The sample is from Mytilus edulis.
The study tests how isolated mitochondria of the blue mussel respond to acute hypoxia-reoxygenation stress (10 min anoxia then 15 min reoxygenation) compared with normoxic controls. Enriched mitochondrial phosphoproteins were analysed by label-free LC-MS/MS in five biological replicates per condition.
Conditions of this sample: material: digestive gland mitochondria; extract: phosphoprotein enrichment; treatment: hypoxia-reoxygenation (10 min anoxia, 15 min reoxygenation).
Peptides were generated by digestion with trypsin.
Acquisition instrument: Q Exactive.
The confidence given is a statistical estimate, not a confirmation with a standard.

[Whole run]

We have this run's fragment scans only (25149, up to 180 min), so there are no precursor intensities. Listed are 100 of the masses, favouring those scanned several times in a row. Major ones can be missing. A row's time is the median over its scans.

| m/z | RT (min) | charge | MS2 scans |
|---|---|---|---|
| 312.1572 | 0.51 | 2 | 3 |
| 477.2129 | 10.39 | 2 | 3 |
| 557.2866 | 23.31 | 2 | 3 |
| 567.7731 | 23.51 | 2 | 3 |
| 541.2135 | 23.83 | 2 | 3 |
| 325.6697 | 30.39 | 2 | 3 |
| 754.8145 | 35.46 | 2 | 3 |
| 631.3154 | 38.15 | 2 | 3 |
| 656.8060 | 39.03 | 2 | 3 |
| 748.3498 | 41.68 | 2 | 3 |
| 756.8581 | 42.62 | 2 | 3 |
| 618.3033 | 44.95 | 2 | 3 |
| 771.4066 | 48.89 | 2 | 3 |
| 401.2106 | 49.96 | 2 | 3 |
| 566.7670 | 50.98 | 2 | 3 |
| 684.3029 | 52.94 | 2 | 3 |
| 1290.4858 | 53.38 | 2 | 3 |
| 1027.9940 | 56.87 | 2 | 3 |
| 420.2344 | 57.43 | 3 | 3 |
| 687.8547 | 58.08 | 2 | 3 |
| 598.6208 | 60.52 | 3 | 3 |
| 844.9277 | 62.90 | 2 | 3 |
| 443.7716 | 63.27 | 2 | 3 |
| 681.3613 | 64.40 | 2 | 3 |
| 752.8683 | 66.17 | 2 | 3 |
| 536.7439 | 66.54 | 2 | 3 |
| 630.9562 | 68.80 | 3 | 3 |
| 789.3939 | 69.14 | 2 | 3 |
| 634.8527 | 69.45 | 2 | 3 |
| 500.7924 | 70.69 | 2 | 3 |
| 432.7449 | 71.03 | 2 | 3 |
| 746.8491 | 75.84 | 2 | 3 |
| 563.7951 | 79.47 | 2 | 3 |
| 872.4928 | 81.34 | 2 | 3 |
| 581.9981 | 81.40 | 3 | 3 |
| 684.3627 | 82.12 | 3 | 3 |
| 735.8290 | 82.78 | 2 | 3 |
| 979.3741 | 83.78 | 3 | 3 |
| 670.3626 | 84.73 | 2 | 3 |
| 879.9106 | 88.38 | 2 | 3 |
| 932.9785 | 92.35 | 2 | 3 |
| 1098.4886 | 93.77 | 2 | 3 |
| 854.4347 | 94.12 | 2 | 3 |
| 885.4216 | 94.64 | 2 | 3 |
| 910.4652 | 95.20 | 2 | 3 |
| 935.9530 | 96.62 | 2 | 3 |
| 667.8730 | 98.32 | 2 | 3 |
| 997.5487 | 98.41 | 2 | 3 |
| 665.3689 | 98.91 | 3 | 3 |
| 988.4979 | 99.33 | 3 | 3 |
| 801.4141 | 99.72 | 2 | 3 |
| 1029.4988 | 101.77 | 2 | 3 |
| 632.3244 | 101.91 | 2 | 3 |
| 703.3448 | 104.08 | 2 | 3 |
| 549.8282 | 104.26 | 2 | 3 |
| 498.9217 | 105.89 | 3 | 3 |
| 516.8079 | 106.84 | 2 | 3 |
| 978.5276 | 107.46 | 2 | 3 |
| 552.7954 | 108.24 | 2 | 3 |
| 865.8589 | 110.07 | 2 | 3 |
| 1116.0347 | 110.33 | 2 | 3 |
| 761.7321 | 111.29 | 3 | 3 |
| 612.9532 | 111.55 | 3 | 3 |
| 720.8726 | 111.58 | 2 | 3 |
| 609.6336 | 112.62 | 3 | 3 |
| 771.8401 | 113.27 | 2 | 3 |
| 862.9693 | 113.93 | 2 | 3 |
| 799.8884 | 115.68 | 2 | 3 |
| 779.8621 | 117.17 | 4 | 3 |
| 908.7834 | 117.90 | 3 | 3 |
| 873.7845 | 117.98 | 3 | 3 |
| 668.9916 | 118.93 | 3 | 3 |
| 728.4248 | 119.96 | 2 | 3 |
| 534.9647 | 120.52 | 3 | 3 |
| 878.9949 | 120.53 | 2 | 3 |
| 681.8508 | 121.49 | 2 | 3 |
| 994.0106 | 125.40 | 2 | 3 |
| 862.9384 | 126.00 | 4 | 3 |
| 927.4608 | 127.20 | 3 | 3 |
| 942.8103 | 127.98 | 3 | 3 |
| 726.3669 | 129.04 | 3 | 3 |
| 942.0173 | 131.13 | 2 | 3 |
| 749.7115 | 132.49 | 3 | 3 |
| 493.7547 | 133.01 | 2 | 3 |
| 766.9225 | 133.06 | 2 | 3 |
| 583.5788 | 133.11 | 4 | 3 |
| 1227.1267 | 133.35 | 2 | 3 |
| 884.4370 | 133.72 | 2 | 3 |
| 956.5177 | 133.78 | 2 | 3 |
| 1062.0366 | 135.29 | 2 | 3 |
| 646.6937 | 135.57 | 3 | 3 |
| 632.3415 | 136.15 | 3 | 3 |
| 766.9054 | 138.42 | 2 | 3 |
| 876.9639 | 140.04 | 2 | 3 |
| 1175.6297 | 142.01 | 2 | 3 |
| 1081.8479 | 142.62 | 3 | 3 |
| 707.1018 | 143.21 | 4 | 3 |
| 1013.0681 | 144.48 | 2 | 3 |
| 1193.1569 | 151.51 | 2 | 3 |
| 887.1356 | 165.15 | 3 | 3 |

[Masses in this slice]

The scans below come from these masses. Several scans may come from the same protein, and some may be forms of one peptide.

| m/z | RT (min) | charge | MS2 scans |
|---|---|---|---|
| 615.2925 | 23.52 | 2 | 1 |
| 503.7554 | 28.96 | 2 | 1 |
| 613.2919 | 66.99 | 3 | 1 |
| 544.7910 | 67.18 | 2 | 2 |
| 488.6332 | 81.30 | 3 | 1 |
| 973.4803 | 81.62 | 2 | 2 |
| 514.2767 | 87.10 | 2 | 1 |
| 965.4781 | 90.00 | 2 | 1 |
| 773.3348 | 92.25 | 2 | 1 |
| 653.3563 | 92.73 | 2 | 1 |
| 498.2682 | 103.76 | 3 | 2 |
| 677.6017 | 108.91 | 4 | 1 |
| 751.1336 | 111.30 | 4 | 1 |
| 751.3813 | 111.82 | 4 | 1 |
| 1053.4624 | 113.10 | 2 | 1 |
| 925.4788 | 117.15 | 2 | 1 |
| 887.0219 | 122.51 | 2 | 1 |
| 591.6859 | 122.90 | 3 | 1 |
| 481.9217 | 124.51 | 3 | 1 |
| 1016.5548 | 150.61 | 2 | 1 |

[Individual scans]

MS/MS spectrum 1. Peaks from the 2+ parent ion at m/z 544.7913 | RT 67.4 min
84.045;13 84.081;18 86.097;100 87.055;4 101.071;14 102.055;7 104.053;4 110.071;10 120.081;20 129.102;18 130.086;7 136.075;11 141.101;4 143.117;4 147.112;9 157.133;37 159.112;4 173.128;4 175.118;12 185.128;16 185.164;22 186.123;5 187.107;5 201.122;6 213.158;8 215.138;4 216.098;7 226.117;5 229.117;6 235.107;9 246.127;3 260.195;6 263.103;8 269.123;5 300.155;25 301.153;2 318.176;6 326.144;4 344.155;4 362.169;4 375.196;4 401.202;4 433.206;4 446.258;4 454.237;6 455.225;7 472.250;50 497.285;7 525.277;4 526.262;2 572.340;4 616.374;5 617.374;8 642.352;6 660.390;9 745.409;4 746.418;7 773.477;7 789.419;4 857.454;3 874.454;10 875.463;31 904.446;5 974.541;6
Likeliest peptide: ALDFVAPGNGK, 99%
From: Isocitrate dehydrogenase [NADP] (MEDL_67662, A0A8S3VHW6)
Marked peaks: 84.081 [Imm-K-NH3], 86.097 [Imm-L/I], 87.055 [Imm-N], 120.081 [Imm-F], 129.102 [y1-H2O], 130.086 [y1-NH3], 147.112 [y1], 157.133 [a2], 185.128 [b2], 186.123 [y2-H2O], 187.107 [y2-NH3], 201.122 [LD-CO internal], 226.117 [APG internal], 229.117 [LD internal], 235.107 [DF-CO internal], 263.103 [DF internal], 269.123 [PGN internal], 300.155 [b3], 301.153 [y3-NH3], 318.176 [y3], 326.144 [PGNG internal], 362.169 [DFV internal], 375.196 [y4], 433.206 [DFVA internal], 455.225 [y5-NH3], 472.250 [y5], 526.262 [y6-NH3], 642.352 [y7], 789.419 [y8], 904.446 [y9]

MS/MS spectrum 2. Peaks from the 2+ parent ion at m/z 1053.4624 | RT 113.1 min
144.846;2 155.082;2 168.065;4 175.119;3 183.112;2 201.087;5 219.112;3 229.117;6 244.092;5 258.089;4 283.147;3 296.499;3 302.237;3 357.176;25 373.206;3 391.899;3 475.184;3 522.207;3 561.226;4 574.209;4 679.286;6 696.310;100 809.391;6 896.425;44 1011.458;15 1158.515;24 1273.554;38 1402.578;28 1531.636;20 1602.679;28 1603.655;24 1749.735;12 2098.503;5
Likeliest peptide: LDQFAEEDFDSLPC[Carbamidomethyl]YTR, 99%
From: Sodium/glucose cotransporter 4 (MEDL_7989, A0A8S3QBX6)
Marked peaks: 175.119 [y1], 201.087 [AE internal], 219.112 [FA internal], 229.117 [b2], 244.092 [DQ internal], 258.089 [PC[Carbamidomethyl] internal], 357.176 [b3], 679.286 [y5-NH3], 696.310 [y5], 809.391 [y6], 896.425 [y7], 1011.458 [y8], 1158.515 [y9], 1273.554 [y10], 1402.578 [y11], 1531.636 [y12], 1602.679 [y13], 1749.735 [y14]

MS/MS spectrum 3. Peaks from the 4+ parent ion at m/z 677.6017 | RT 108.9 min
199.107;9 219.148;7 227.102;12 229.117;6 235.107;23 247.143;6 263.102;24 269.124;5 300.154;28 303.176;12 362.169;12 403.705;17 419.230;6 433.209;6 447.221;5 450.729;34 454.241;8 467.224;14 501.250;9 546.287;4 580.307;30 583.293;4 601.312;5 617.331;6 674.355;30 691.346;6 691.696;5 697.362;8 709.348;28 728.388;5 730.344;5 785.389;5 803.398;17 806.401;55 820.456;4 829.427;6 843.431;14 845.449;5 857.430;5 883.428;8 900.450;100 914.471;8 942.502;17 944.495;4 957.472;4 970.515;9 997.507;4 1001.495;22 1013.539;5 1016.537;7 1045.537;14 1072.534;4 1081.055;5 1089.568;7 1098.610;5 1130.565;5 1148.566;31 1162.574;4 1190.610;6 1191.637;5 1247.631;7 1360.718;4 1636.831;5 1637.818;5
Likeliest peptide: ALDFVAPGNGKFELVFTPEGGKEQR picked at isotope +1, 95%
From: Isocitrate dehydrogenase [NADP] (MEDL_67662, A0A8S3VHW6)
Marked peaks: 199.107 [TP internal], 219.148 [FV-CO internal], 227.102 [PE internal], 229.117 [LD internal], 235.107 [DF-CO internal], 247.143 [FV internal], 263.102 [DF internal], 269.124 [PGN internal], 300.154 [b3], 303.176 [y2], 362.169 [DFV internal], 419.230 [a4], 433.209 [DFVA internal], 447.221 [b4], 450.729 [y8++], 454.241 [y12+++], 501.250 [y9++], 546.287 [b5], 601.312 [PGNGKF internal], 617.331 [b6], 674.355 [y6], 697.362 [y19+++], 785.389 [y7-H2O], 803.398 [y7], 883.428 [y8-NH3], 900.450 [y8], 1001.495 [y9], 1045.537 [b20++], 1072.534 [y20-NH3++], 1081.055 [y20++], 1130.565 [y10-H2O], 1148.566 [y10], 1247.631 [y11], 1360.718 [y12], 1636.831 [y14]

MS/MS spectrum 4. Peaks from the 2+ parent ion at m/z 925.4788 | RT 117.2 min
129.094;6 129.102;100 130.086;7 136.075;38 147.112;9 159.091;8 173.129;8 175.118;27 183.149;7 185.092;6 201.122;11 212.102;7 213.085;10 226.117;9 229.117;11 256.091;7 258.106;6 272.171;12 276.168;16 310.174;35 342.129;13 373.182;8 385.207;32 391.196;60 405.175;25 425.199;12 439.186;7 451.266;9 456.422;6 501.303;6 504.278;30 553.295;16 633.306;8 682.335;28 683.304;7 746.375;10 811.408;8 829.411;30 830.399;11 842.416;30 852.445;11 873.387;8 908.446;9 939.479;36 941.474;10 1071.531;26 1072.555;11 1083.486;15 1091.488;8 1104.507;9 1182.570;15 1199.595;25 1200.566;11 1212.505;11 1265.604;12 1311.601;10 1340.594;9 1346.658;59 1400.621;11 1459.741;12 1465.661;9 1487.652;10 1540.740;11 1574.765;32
Likeliest peptide: FKDIFQEIFEKDYK, 90%
From: Isocitrate dehydrogenase [NADP] (MEDL_67662, A0A8S3VHW6)
Marked peaks: 129.102 [y1-H2O], 130.086 [y1-NH3], 136.075 [Imm-Y], 147.112 [y1], 201.122 [DI-CO internal], 229.117 [DI internal], 258.106 [QE internal], 276.168 [b2], 310.174 [y2], 373.182 [b3-H2O], 391.196 [b3], 405.175 [FQE internal], 425.199 [y3], 504.278 [b4], 553.295 [y4], 682.335 [y5], 829.411 [y6], 908.446 [b7], 1071.531 [y8], 1182.570 [y9-NH3], 1199.595 [y9], 1346.658 [y10], 1459.741 [y11], 1540.740 [b12], 1574.765 [y12]

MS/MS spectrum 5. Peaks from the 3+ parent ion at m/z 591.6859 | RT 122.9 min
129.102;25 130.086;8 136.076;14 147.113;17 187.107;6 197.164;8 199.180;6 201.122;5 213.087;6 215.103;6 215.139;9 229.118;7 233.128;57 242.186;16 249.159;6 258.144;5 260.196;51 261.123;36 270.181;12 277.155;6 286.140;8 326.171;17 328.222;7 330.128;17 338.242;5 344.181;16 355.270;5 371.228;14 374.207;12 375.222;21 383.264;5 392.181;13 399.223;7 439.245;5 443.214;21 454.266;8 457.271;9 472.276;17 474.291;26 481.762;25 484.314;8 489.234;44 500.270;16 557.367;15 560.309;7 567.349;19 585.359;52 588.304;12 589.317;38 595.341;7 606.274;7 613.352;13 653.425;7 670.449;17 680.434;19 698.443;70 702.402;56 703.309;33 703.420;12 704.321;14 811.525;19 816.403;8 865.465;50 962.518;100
Likeliest peptide: IKETLILPYLDVDLK, 99%
From: Isocitrate dehydrogenase [NADP] (MEDL_67662, A0A8S3VHW6)
Marked peaks: 129.102 [y1-H2O], 130.086 [y1-NH3], 136.076 [Imm-Y], 147.113 [y1], 187.107 [DV-CO internal], 201.122 [LD-CO internal], 215.103 [DV internal], 215.139 [TL internal], 229.118 [LD internal], 233.128 [PY-CO internal], 242.186 [b2], 249.159 [YL-CO internal], 258.144 [KE internal], 260.196 [y2], 261.123 [PY internal], 277.155 [YL internal], 326.171 [ETL-H2O internal], 328.222 [TLI internal], 330.128 [DVD internal], 344.181 [ETL internal], 371.228 [b3], 374.207 [LPY internal], 375.222 [y3], 392.181 [YLD internal], 443.214 [LDVD internal], 454.266 [b4-H2O], 472.276 [b4], 474.291 [y4], 481.762 [y8++], 489.234 [PYLD internal], 557.367 [a5], 567.349 [b5-H2O], 585.359 [b5], 588.304 [PYLDV internal], 589.317 [y5], 670.449 [a6], 680.434 [b6-H2O], 698.443 [b6], 702.402 [y6], 811.525 [b7], 865.465 [y7], 962.518 [y8]

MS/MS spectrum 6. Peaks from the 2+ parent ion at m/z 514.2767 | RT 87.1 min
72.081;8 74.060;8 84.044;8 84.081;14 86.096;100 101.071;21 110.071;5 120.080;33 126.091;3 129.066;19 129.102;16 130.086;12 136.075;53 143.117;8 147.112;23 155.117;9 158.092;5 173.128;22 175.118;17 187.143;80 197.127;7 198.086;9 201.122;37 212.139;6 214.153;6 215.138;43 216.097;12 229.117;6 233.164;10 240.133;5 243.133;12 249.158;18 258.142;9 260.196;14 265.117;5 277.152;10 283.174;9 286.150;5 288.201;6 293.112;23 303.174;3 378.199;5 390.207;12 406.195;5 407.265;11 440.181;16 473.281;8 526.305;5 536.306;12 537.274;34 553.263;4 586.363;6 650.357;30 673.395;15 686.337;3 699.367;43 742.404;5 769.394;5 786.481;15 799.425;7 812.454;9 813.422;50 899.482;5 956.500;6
Likeliest peptide: AGSLYEFIK, 99%
From: SLC3A1 (MEDL_23333, A0A8S3RII7)
Marked peaks: 84.044 [Imm-E-H2O], 84.081 [Imm-K-NH3], 86.096 [Imm-L/I], 101.071 [a2], 120.080 [Imm-F], 129.066 [b2], 129.102 [y1-H2O], 130.086 [y1-NH3], 136.075 [Imm-Y], 147.112 [y1], 198.086 [b3-H2O], 216.097 [b3], 240.133 [GSL-H2O internal], 258.142 [GSL internal], 260.196 [y2], 406.195 [LYE internal], 407.265 [y3], 440.181 [YEF internal], 536.306 [y4], 553.263 [LYEF internal], 699.367 [y5], 812.454 [y6], 899.482 [y7], 956.500 [y8]

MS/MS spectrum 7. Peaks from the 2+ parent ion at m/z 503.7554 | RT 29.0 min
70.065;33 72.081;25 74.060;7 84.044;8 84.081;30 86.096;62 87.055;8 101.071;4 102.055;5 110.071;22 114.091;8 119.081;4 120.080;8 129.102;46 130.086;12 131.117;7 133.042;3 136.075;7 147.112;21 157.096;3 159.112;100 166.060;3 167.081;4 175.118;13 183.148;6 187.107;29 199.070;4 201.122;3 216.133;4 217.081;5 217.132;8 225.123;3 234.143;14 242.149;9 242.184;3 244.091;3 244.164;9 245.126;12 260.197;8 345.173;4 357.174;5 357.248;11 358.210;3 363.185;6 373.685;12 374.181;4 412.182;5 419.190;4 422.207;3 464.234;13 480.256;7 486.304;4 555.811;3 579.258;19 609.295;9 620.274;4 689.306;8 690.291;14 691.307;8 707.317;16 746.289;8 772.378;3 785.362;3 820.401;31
Likeliest peptide: SVLQDTESK, 99%
From: MTOR-associated protein MEAK7 (MEDL_14192, A0A8S3QRC8)
Marked peaks: 72.081 [Imm-V], 74.060 [Imm-T], 84.044 [Imm-E-H2O], 84.081 [Imm-K-NH3], 86.096 [Imm-L/I], 101.071 [Imm-Q], 102.055 [Imm-E], 129.102 [y1-H2O], 130.086 [y1-NH3], 147.112 [y1], 159.112 [a2], 187.107 [b2], 199.070 [DT-H2O internal], 216.133 [y2-H2O], 217.081 [DT internal], 234.143 [y2], 242.149 [LQ internal], 244.091 [QD internal], 345.173 [y3-H2O], 357.174 [LQD internal], 363.185 [y3], 464.234 [y4], 579.258 [y5], 689.306 [y6-H2O], 690.291 [y6-NH3], 707.317 [y6], 820.401 [y7]

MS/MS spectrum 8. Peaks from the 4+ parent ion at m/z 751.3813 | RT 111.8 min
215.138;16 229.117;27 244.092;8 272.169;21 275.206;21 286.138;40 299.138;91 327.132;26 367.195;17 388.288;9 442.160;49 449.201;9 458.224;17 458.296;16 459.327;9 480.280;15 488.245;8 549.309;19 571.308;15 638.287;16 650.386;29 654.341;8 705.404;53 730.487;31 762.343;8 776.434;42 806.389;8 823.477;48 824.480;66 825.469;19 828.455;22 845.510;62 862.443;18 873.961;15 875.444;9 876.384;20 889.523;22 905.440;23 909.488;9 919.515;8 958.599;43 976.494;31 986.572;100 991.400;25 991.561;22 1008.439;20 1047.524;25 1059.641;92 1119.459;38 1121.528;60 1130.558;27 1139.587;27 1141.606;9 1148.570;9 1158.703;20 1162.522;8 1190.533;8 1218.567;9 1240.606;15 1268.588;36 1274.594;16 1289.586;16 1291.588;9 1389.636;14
Likeliest peptide: YYDLGLPYRDQ[Deamidated]TDDQVTIDSALAIKK, 45% / YYDLGLPYRDQTDDQ[Deamidated]VTIDSALAIKK, 30% / YYDLGLPYRDQTDDQVTIDSALAIKK picked at isotope +1, 5%
From: Isocitrate dehydrogenase [NADP] (MEDL_67662, A0A8S3VHW6)
Marked peaks (top candidate): 275.206 [y2], 286.138 [DLG internal], 299.138 [a2], 327.132 [b2], 388.288 [y3], 442.160 [b3], 449.201 [YDLG internal], 459.327 [y4], 730.487 [y7], 762.343 [PYRDQ[Deamidated]T internal], 845.510 [y8], 873.961 [y16++], 958.599 [y9], 1059.641 [y10], 1130.558 [y20-H2O++], 1139.587 [y20++], 1158.703 [y11]

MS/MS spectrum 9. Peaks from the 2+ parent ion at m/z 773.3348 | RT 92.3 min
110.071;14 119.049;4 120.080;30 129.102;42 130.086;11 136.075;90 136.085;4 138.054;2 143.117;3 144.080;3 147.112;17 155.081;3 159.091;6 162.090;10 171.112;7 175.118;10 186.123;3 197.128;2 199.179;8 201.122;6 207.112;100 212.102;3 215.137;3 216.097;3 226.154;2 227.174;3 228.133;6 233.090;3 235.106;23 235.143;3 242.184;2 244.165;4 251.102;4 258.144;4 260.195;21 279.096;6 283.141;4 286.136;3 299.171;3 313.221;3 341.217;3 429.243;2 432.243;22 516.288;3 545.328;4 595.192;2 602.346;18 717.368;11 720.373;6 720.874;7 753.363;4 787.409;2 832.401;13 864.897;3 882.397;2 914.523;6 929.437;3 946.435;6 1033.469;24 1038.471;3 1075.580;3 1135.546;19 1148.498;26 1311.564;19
Likeliest peptide: SFYDSNDDGIGDLK, 99%
From: SLC3A1 (MEDL_23333, A0A8S3RII7)
Marked peaks: 120.080 [Imm-F], 129.102 [y1-H2O], 130.086 [y1-NH3], 136.075 [Imm-Y], 143.117 [GI-CO internal], 147.112 [y1], 171.112 [GI internal], 207.112 [a2], 228.133 [GIG internal], 235.106 [b2], 242.184 [y2-H2O], 251.102 [YD-CO internal], 260.195 [y2], 279.096 [YD internal], 286.136 [DGI internal], 432.243 [y4], 545.328 [y5], 602.346 [y6], 717.368 [y7], 832.401 [y8], 946.435 [y9], 1033.469 [y10], 1148.498 [y11], 1311.564 [y12]

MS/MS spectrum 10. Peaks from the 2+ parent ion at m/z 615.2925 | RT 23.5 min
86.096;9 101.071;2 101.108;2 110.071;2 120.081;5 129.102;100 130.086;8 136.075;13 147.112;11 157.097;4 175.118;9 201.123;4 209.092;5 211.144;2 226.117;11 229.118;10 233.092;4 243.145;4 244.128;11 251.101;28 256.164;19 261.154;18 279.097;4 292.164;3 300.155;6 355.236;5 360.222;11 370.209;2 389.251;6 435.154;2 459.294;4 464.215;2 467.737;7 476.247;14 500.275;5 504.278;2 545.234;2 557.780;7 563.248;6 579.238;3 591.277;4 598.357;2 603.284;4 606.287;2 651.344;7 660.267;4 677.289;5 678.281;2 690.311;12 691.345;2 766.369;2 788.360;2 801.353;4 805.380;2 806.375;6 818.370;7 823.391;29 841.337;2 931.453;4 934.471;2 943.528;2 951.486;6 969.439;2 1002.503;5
Likeliest peptide: DYKGDFDKNK, 99%
From: Isocitrate dehydrogenase [NADP] (MEDL_67662, A0A8S3VHW6)
Marked peaks: 101.108 [Imm-K], 120.081 [Imm-F], 129.102 [y1-H2O], 130.086 [y1-NH3], 136.075 [Imm-Y], 147.112 [y1], 243.145 [y2-H2O], 244.128 [y2-NH3], 251.101 [a2], 261.154 [y2], 279.097 [b2], 292.164 [YK internal], 389.251 [y3], 464.215 [b4], 467.737 [y8-NH3++], 476.247 [y8++], 504.278 [y4], 557.780 [y9++], 579.238 [b5], 606.287 [precursor-H2O++], 651.344 [y5], 766.369 [y6], 805.380 [y7-H2O], 806.375 [y7-NH3], 823.391 [y7], 841.337 [b7], 934.471 [y8-NH3], 951.486 [y8], 969.439 [b8]

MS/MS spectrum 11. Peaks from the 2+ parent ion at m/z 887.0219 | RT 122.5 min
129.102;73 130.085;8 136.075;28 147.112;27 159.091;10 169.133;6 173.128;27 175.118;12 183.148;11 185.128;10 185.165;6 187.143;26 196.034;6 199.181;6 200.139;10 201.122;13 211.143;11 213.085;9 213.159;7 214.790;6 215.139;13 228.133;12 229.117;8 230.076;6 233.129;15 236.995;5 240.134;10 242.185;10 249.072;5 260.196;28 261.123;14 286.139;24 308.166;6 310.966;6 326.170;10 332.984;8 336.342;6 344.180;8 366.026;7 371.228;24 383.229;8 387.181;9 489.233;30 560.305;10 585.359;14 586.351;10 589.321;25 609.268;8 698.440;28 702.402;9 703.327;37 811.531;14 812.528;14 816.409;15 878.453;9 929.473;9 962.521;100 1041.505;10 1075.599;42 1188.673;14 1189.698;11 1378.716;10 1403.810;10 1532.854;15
The same neutral mass as scan 5, in a different charge state and at about the same time. The peaks in common include that scan's b5, b6, b7, y1, y2, y5, y6 and y8.
Likeliest peptide: IKETLILPYLDVDLK, 99%
From: Isocitrate dehydrogenase [NADP] (MEDL_67662, A0A8S3VHW6)
Marked peaks: 129.102 [y1-H2O], 130.085 [y1-NH3], 136.075 [Imm-Y], 147.112 [y1], 242.185 [b2], 260.196 [y2], 326.170 [ETL-H2O internal], 344.180 [ETL internal], 371.228 [b3], 489.233 [PYLD internal], 585.359 [b5], 589.321 [y5], 698.440 [b6], 702.402 [y6], 703.327 [PYLDVD internal], 811.531 [b7], 812.528 [b7 M+1], 962.521 [y8], 1075.599 [y9], 1188.673 [y10]

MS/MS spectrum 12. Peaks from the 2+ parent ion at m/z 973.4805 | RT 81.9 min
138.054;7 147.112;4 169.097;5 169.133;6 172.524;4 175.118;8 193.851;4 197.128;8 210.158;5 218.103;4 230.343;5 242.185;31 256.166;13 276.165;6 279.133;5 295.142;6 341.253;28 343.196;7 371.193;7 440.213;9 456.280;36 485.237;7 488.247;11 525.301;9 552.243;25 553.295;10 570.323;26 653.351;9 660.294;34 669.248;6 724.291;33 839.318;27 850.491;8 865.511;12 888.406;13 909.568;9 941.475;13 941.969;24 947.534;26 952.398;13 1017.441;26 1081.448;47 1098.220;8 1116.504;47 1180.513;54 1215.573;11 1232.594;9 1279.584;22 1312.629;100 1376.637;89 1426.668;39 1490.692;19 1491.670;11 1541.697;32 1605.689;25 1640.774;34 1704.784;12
Likeliest peptide: IKVDNPVVELDGDEM[Oxidation]TR, 99%
From: Isocitrate dehydrogenase [NADP] (MEDL_67662, A0A8S3VHW6)
Marked peaks: 169.133 [PV-CO internal], 175.118 [y1], 197.128 [PV internal], 242.185 [b2], 276.165 [y2], 341.253 [b3], 343.196 [KVD internal], 456.280 [b4], 488.247 [y4-CH4SO], 552.243 [y4], 553.295 [b5-NH3], 570.323 [b5], 653.351 [PVVELD internal], 660.294 [y6-CH4SO], 724.291 [y6], 839.318 [y7], 865.511 [b8], 888.406 [y8-CH4SO], 941.475 [precursor-CH4SO++], 941.969 [precursor-CH4SO++ M+1], 952.398 [y8], 1017.441 [y9-CH4SO], 1081.448 [y9], 1180.513 [y10], 1279.584 [y11], 1312.629 [y12-CH4SO], 1376.637 [y12], 1426.668 [y13-CH4SO], 1490.692 [y13], 1541.697 [y14-CH4SO], 1605.689 [y14], 1640.774 [y15-CH4SO], 1704.784 [y15]

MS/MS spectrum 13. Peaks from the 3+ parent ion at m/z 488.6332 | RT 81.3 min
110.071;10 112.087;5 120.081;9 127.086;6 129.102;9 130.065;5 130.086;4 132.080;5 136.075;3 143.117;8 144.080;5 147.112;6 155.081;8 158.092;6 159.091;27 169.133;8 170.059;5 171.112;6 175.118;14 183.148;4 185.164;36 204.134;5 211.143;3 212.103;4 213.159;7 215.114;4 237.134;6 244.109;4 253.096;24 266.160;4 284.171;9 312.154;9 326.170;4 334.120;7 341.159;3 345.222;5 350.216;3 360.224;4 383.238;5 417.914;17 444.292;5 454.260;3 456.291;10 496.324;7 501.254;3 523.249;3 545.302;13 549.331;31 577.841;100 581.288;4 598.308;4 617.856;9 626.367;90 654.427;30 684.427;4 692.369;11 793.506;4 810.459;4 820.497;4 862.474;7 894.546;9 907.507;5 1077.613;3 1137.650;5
Likeliest peptide: LVPGWTRPIVIGR, 99%
From: Isocitrate dehydrogenase [NADP] (MEDL_67662, A0A8S3VHW6)
Marked peaks: 112.087 [Imm-R-NH3], 127.086 [PG-CO internal], 143.117 [IG-CO internal], 155.081 [PG internal], 158.092 [y1-NH3], 159.091 [Imm-W], 171.112 [IG internal], 175.118 [y1], 183.148 [PI-CO internal], 185.164 [a2], 211.143 [PI internal], 213.159 [b2], 215.114 [y2-NH3], 244.109 [GW internal], 341.159 [PGW internal], 345.222 [y3], 417.914 [y11+++], 444.292 [y4], 454.260 [b8++], 456.291 [y8++], 501.254 [GWTR internal], 549.331 [y9++], 577.841 [y10++], 598.308 [PGWTR internal], 617.856 [y11-NH3++], 626.367 [y11++], 654.427 [y6], 793.506 [y7-NH3], 810.459 [b7], 894.546 [y8-NH3], 907.507 [b8], 1137.650 [y10-NH3]

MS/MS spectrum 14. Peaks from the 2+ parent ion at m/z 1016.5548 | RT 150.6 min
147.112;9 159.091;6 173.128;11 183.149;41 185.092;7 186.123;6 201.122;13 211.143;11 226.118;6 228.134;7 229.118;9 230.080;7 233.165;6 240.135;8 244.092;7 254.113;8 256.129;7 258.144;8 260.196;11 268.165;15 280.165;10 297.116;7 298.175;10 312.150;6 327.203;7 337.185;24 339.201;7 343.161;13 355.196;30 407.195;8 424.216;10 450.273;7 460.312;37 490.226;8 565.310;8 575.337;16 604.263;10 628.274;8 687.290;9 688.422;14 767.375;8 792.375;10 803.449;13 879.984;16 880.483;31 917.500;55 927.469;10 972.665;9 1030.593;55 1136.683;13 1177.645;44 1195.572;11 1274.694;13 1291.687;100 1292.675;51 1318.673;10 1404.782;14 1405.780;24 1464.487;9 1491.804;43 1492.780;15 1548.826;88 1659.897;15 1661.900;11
Likeliest peptide: VSSPLGSINFLNDLDSLLK, 99%
From: acyl-CoA oxidase (MEDL_49844, A0A8S3TUX9)
Marked peaks: 147.112 [y1], 173.128 [SI-CO internal], 183.149 [PL-CO internal], 185.092 [SP internal], 201.122 [SI internal], 211.143 [PL internal], 228.134 [IN internal], 229.118 [DL internal], 240.135 [LGS-H2O internal], 256.129 [b3-H2O], 258.144 [LGS internal], 260.196 [y2], 268.165 [PLG internal], 280.165 [SPL-H2O internal], 298.175 [SPL internal], 343.161 [LND internal], 355.196 [SPLG internal], 460.312 [y4], 490.226 [FLND internal], 575.337 [y5], 688.422 [y6], 803.449 [y7], 879.984 [y16++], 880.483 [y16++ M+1], 917.500 [y8], 1177.645 [y10], 1291.687 [y11], 1404.782 [y12], 1405.780 [y12 M+1], 1491.804 [y13], 1548.826 [y14], 1661.900 [y15]

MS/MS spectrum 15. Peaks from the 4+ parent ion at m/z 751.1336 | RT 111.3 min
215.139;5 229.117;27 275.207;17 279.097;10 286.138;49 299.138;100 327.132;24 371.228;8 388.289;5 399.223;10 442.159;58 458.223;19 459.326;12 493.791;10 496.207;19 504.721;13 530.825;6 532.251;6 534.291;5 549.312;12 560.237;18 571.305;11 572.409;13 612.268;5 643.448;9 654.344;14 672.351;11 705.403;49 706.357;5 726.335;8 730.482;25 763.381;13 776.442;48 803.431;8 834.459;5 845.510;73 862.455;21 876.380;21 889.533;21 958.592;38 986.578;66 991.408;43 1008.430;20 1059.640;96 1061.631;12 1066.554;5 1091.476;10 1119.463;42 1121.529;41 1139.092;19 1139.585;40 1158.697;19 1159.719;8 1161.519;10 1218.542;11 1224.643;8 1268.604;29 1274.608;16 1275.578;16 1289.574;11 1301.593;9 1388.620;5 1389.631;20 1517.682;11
Likeliest peptide: YYDLGLPYRDQTDDQVTIDSALAIKK, 99%
From: Isocitrate dehydrogenase [NADP] (MEDL_67662, A0A8S3VHW6)
Marked peaks: 275.207 [y2], 286.138 [DLG internal], 299.138 [a2], 327.132 [b2], 388.289 [y3], 399.223 [DLGL internal], 442.159 [b3], 459.326 [y4], 532.251 [PYRD internal], 572.409 [y5], 612.268 [b5], 643.448 [y6], 730.482 [y7], 845.510 [y8], 958.592 [y9], 1059.640 [y10], 1139.092 [y20++], 1139.585 [y20++ M+1], 1158.697 [y11]

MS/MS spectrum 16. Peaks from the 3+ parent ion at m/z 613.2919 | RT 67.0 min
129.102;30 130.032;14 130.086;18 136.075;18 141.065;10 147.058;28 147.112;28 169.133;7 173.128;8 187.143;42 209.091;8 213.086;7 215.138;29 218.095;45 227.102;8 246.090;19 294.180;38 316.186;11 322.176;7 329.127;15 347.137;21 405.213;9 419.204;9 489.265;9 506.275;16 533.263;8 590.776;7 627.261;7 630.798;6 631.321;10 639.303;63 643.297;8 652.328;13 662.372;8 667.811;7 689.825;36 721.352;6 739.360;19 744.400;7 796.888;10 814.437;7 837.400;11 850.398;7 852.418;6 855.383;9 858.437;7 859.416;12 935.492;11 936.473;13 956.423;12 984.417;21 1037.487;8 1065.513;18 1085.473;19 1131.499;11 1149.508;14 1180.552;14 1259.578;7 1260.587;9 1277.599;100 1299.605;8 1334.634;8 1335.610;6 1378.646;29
Likeliest peptide: C[Propionamide]ATITPDEERVEEFK, 75%
From: Isocitrate dehydrogenase [NADP] (MEDL_67662, A0A8S3VHW6), if the peptide is right
Marked peaks: 129.102 [y1-H2O], 130.086 [y1-NH3], 147.058 [a1], 147.112 [y1], 187.143 [TI-CO internal], 213.086 [PD internal], 215.138 [TI internal], 218.095 [a2], 246.090 [b2], 294.180 [y2], 316.186 [TIT internal], 329.127 [b3-H2O], 347.137 [b3], 405.213 [y3-H2O], 533.263 [y8++], 590.776 [y9++], 639.303 [y10++], 689.825 [y11++], 796.888 [y13++], 936.473 [y7], 1065.513 [y8], 1180.552 [y9], 1259.578 [y10-H2O], 1260.587 [y10-H2O M+1], 1277.599 [y10], 1378.646 [y11]

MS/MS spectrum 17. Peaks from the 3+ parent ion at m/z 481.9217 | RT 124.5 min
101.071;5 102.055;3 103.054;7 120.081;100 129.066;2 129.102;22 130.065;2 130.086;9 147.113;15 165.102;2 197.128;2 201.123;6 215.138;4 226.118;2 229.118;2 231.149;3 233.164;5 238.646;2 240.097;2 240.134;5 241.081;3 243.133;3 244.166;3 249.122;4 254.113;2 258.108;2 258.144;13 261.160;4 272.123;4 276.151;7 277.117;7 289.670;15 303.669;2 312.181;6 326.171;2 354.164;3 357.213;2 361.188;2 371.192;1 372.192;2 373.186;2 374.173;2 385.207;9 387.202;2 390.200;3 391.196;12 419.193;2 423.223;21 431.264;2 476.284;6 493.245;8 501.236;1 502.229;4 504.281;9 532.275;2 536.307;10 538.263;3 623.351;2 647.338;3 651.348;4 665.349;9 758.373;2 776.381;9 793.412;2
Compared with scan 4, this peptide measures about 406.20 Da lighter. Recurring here: scan 4's b3, b4 and y1. Shifted by that mass: scan 4's y9 to 793.412 (y6 here).
Likeliest peptide: FKDIFQEIFEK, 99%
From: Isocitrate dehydrogenase [NADP] (MEDL_67662, A0A8S3VHW6)
Marked peaks: 101.071 [Imm-Q], 102.055 [Imm-E], 120.081 [Imm-F], 129.102 [y1-H2O], 130.086 [y1-NH3], 147.113 [y1], 201.123 [DI-CO internal], 215.138 [EI-CO internal], 229.118 [DI internal], 233.164 [IF-CO internal], 240.097 [QE-H2O internal], 243.133 [EI internal], 249.122 [FE-CO internal], 258.108 [QE internal], 258.144 [y2-H2O], 261.160 [IF internal], 276.151 [y2], 277.117 [FE internal], 357.213 [KDI internal], 371.192 [QEI internal], 373.186 [b3-H2O], 374.173 [b3-NH3], 390.200 [y9+++], 391.196 [b3], 423.223 [y3], 476.284 [a4], 504.281 [b4], 536.307 [y4], 623.351 [a5], 647.338 [y5-H2O], 651.348 [b5], 665.349 [y5], 776.381 [y6-NH3], 793.412 [y6]

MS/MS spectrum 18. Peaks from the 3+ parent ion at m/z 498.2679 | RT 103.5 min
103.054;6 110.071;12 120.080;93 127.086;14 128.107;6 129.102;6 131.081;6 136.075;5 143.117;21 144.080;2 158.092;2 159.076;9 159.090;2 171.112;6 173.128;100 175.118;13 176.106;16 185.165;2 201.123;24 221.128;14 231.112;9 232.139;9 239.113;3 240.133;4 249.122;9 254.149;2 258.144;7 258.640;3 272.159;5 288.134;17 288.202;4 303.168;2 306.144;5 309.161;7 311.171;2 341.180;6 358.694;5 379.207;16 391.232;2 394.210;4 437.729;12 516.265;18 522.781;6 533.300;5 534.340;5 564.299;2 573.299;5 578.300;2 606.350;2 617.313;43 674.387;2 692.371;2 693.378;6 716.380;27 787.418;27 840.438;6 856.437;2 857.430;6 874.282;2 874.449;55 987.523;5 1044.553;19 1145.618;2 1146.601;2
Likeliest peptide: unassigned

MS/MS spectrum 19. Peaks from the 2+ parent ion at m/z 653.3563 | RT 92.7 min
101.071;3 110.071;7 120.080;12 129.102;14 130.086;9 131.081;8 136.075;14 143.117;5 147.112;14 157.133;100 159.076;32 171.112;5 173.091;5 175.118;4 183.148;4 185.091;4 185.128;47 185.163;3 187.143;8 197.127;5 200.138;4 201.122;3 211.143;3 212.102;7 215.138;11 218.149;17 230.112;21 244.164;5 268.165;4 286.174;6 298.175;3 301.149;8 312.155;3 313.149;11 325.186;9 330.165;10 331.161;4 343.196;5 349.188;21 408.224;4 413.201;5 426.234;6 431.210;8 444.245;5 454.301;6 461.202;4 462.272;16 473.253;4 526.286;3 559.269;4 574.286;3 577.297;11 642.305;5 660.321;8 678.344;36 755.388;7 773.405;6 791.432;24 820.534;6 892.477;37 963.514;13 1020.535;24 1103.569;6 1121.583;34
Likeliest peptide: AITGATLTDIMAK, 99%
From: Large ribosomal subunit protein eL24 (MEDL_51854, A0A8S3U0X8)
Marked peaks: 129.102 [y1-H2O], 130.086 [y1-NH3], 131.081 [TG-CO internal], 147.112 [y1], 157.133 [a2], 159.076 [TG internal], 173.091 [AT internal], 185.128 [b2], 187.143 [IT-CO internal], 197.127 [IT-H2O internal], 200.138 [y2-H2O], 201.122 [y2-NH3], 212.102 [TGA-H2O internal], 215.138 [IT internal], 218.149 [y2], 230.112 [TGA internal], 268.165 [b3-H2O], 286.174 [b3], 312.155 [LTD-H2O internal], 325.186 [b4-H2O], 330.165 [LTD internal], 331.161 [y6-NH3++], 343.196 [b4], 349.188 [y3], 431.210 [TLTD internal], 461.202 [TDIM internal], 462.272 [y4], 473.253 [y9-H2O++], 577.297 [y5], 678.344 [y6], 791.432 [y7], 892.477 [y8], 963.514 [y9], 1020.535 [y10], 1103.569 [y11-H2O], 1121.583 [y11]

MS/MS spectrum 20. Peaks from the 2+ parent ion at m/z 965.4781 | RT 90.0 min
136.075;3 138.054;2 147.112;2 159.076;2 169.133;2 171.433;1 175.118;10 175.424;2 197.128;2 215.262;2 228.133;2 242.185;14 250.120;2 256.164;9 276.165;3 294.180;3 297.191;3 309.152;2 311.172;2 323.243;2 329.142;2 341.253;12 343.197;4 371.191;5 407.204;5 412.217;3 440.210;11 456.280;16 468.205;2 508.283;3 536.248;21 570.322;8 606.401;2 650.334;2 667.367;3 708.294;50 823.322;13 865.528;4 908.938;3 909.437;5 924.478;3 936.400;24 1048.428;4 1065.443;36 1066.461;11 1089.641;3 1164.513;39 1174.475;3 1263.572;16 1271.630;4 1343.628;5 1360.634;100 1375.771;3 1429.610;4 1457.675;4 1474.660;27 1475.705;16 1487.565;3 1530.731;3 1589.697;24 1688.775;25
Against scan 12, the neutral mass is about 16.00 Da lighter. Shared peaks include that scan's b2, b3, b4, b5, y1 and y2. Shifted by that mass: that scan's y4 to 536.248, y6 to 708.294, y7 to 823.322, y8 to 936.400, y9 to 1065.443.
Likeliest peptide: IKVDNPVVELDGDEMTR, 99%
From: Isocitrate dehydrogenase [NADP] (MEDL_67662, A0A8S3VHW6)
Marked peaks: 169.133 [PV-CO internal], 175.118 [y1], 197.128 [PV internal], 242.185 [b2], 276.165 [y2], 311.172 [NPV internal], 323.243 [b3-H2O], 329.142 [VDN internal], 341.253 [b3], 343.197 [KVD internal], 407.204 [y3], 456.280 [b4], 536.248 [y4], 570.322 [b5], 667.367 [b6], 708.294 [y6], 823.322 [y7], 908.938 [y16++], 909.437 [y16++ M+1], 936.400 [y8], 1048.428 [y9-NH3], 1065.443 [y9], 1164.513 [y10], 1263.572 [y11], 1360.634 [y12], 1474.660 [y13], 1589.697 [y14], 1688.775 [y15]

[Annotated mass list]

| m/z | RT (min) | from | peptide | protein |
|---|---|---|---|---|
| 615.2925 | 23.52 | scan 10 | DYKGDFDKNK | Isocitrate dehydrogenase [NADP] (A0A8S3VHW6) |
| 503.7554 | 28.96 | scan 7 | SVLQDTESK | MTOR-associated protein MEAK7 (A0A8S3QRC8) |
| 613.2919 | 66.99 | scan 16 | C[Propionamide]ATITPDEERVEEFK (uncertain) | Isocitrate dehydrogenase [NADP] (A0A8S3VHW6), if the peptide is right |
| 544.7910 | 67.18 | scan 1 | ALDFVAPGNGK | Isocitrate dehydrogenase [NADP] (A0A8S3VHW6) |
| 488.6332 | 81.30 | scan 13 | LVPGWTRPIVIGR | Isocitrate dehydrogenase [NADP] (A0A8S3VHW6) |
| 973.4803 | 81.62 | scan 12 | IKVDNPVVELDGDEM[Oxidation]TR | Isocitrate dehydrogenase [NADP] (A0A8S3VHW6) |
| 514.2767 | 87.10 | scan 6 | AGSLYEFIK | SLC3A1 (A0A8S3RII7) |
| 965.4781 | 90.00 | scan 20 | IKVDNPVVELDGDEMTR | Isocitrate dehydrogenase [NADP] (A0A8S3VHW6) |
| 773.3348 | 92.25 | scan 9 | SFYDSNDDGIGDLK | SLC3A1 (A0A8S3RII7) |
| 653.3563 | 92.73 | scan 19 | AITGATLTDIMAK | Large ribosomal subunit protein eL24 (A0A8S3U0X8) |
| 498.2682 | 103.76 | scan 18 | unlabelled | - |
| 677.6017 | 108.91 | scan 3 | ALDFVAPGNGKFELVFTPEGGKEQR picked at isotope +1 | Isocitrate dehydrogenase [NADP] (A0A8S3VHW6) |
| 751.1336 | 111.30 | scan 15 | YYDLGLPYRDQTDDQVTIDSALAIKK | Isocitrate dehydrogenase [NADP] (A0A8S3VHW6) |
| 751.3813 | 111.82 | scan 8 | YYDLGLPYRDQ[Deamidated]TDDQVTIDSALAIKK (modification uncertain) | Isocitrate dehydrogenase [NADP] (A0A8S3VHW6) |
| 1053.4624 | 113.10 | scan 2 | LDQFAEEDFDSLPC[Carbamidomethyl]YTR | Sodium/glucose cotransporter 4 (A0A8S3QBX6) |
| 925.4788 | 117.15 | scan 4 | FKDIFQEIFEKDYK | Isocitrate dehydrogenase [NADP] (A0A8S3VHW6) |
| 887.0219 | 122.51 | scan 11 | IKETLILPYLDVDLK | Isocitrate dehydrogenase [NADP] (A0A8S3VHW6) |
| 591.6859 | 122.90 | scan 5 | IKETLILPYLDVDLK | Isocitrate dehydrogenase [NADP] (A0A8S3VHW6) |
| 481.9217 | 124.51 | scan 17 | FKDIFQEIFEK | Isocitrate dehydrogenase [NADP] (A0A8S3VHW6) |
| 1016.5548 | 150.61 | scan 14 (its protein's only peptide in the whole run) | VSSPLGSINFLNDLDSLLK | acyl-CoA oxidase (A0A8S3TUX9) (rests on one peptide) |

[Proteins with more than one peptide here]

- Scans 1, 3, 4, 5, 8, 10, 11, 12, 13, 15, 17 and 20: 9 peptides of Isocitrate dehydrogenase [NADP] (MEDL_67662, A0A8S3VHW6). These scans cover residues 42-58, 64-104, 158-170, 179-203 and 260-280 of its 448 residues. Scan 16 may belong here too.
- Scans 6 and 9: 2 peptides of SLC3A1 (MEDL_23333, A0A8S3RII7). These scans cover residues 119-132 and 509-517 of its 623 residues.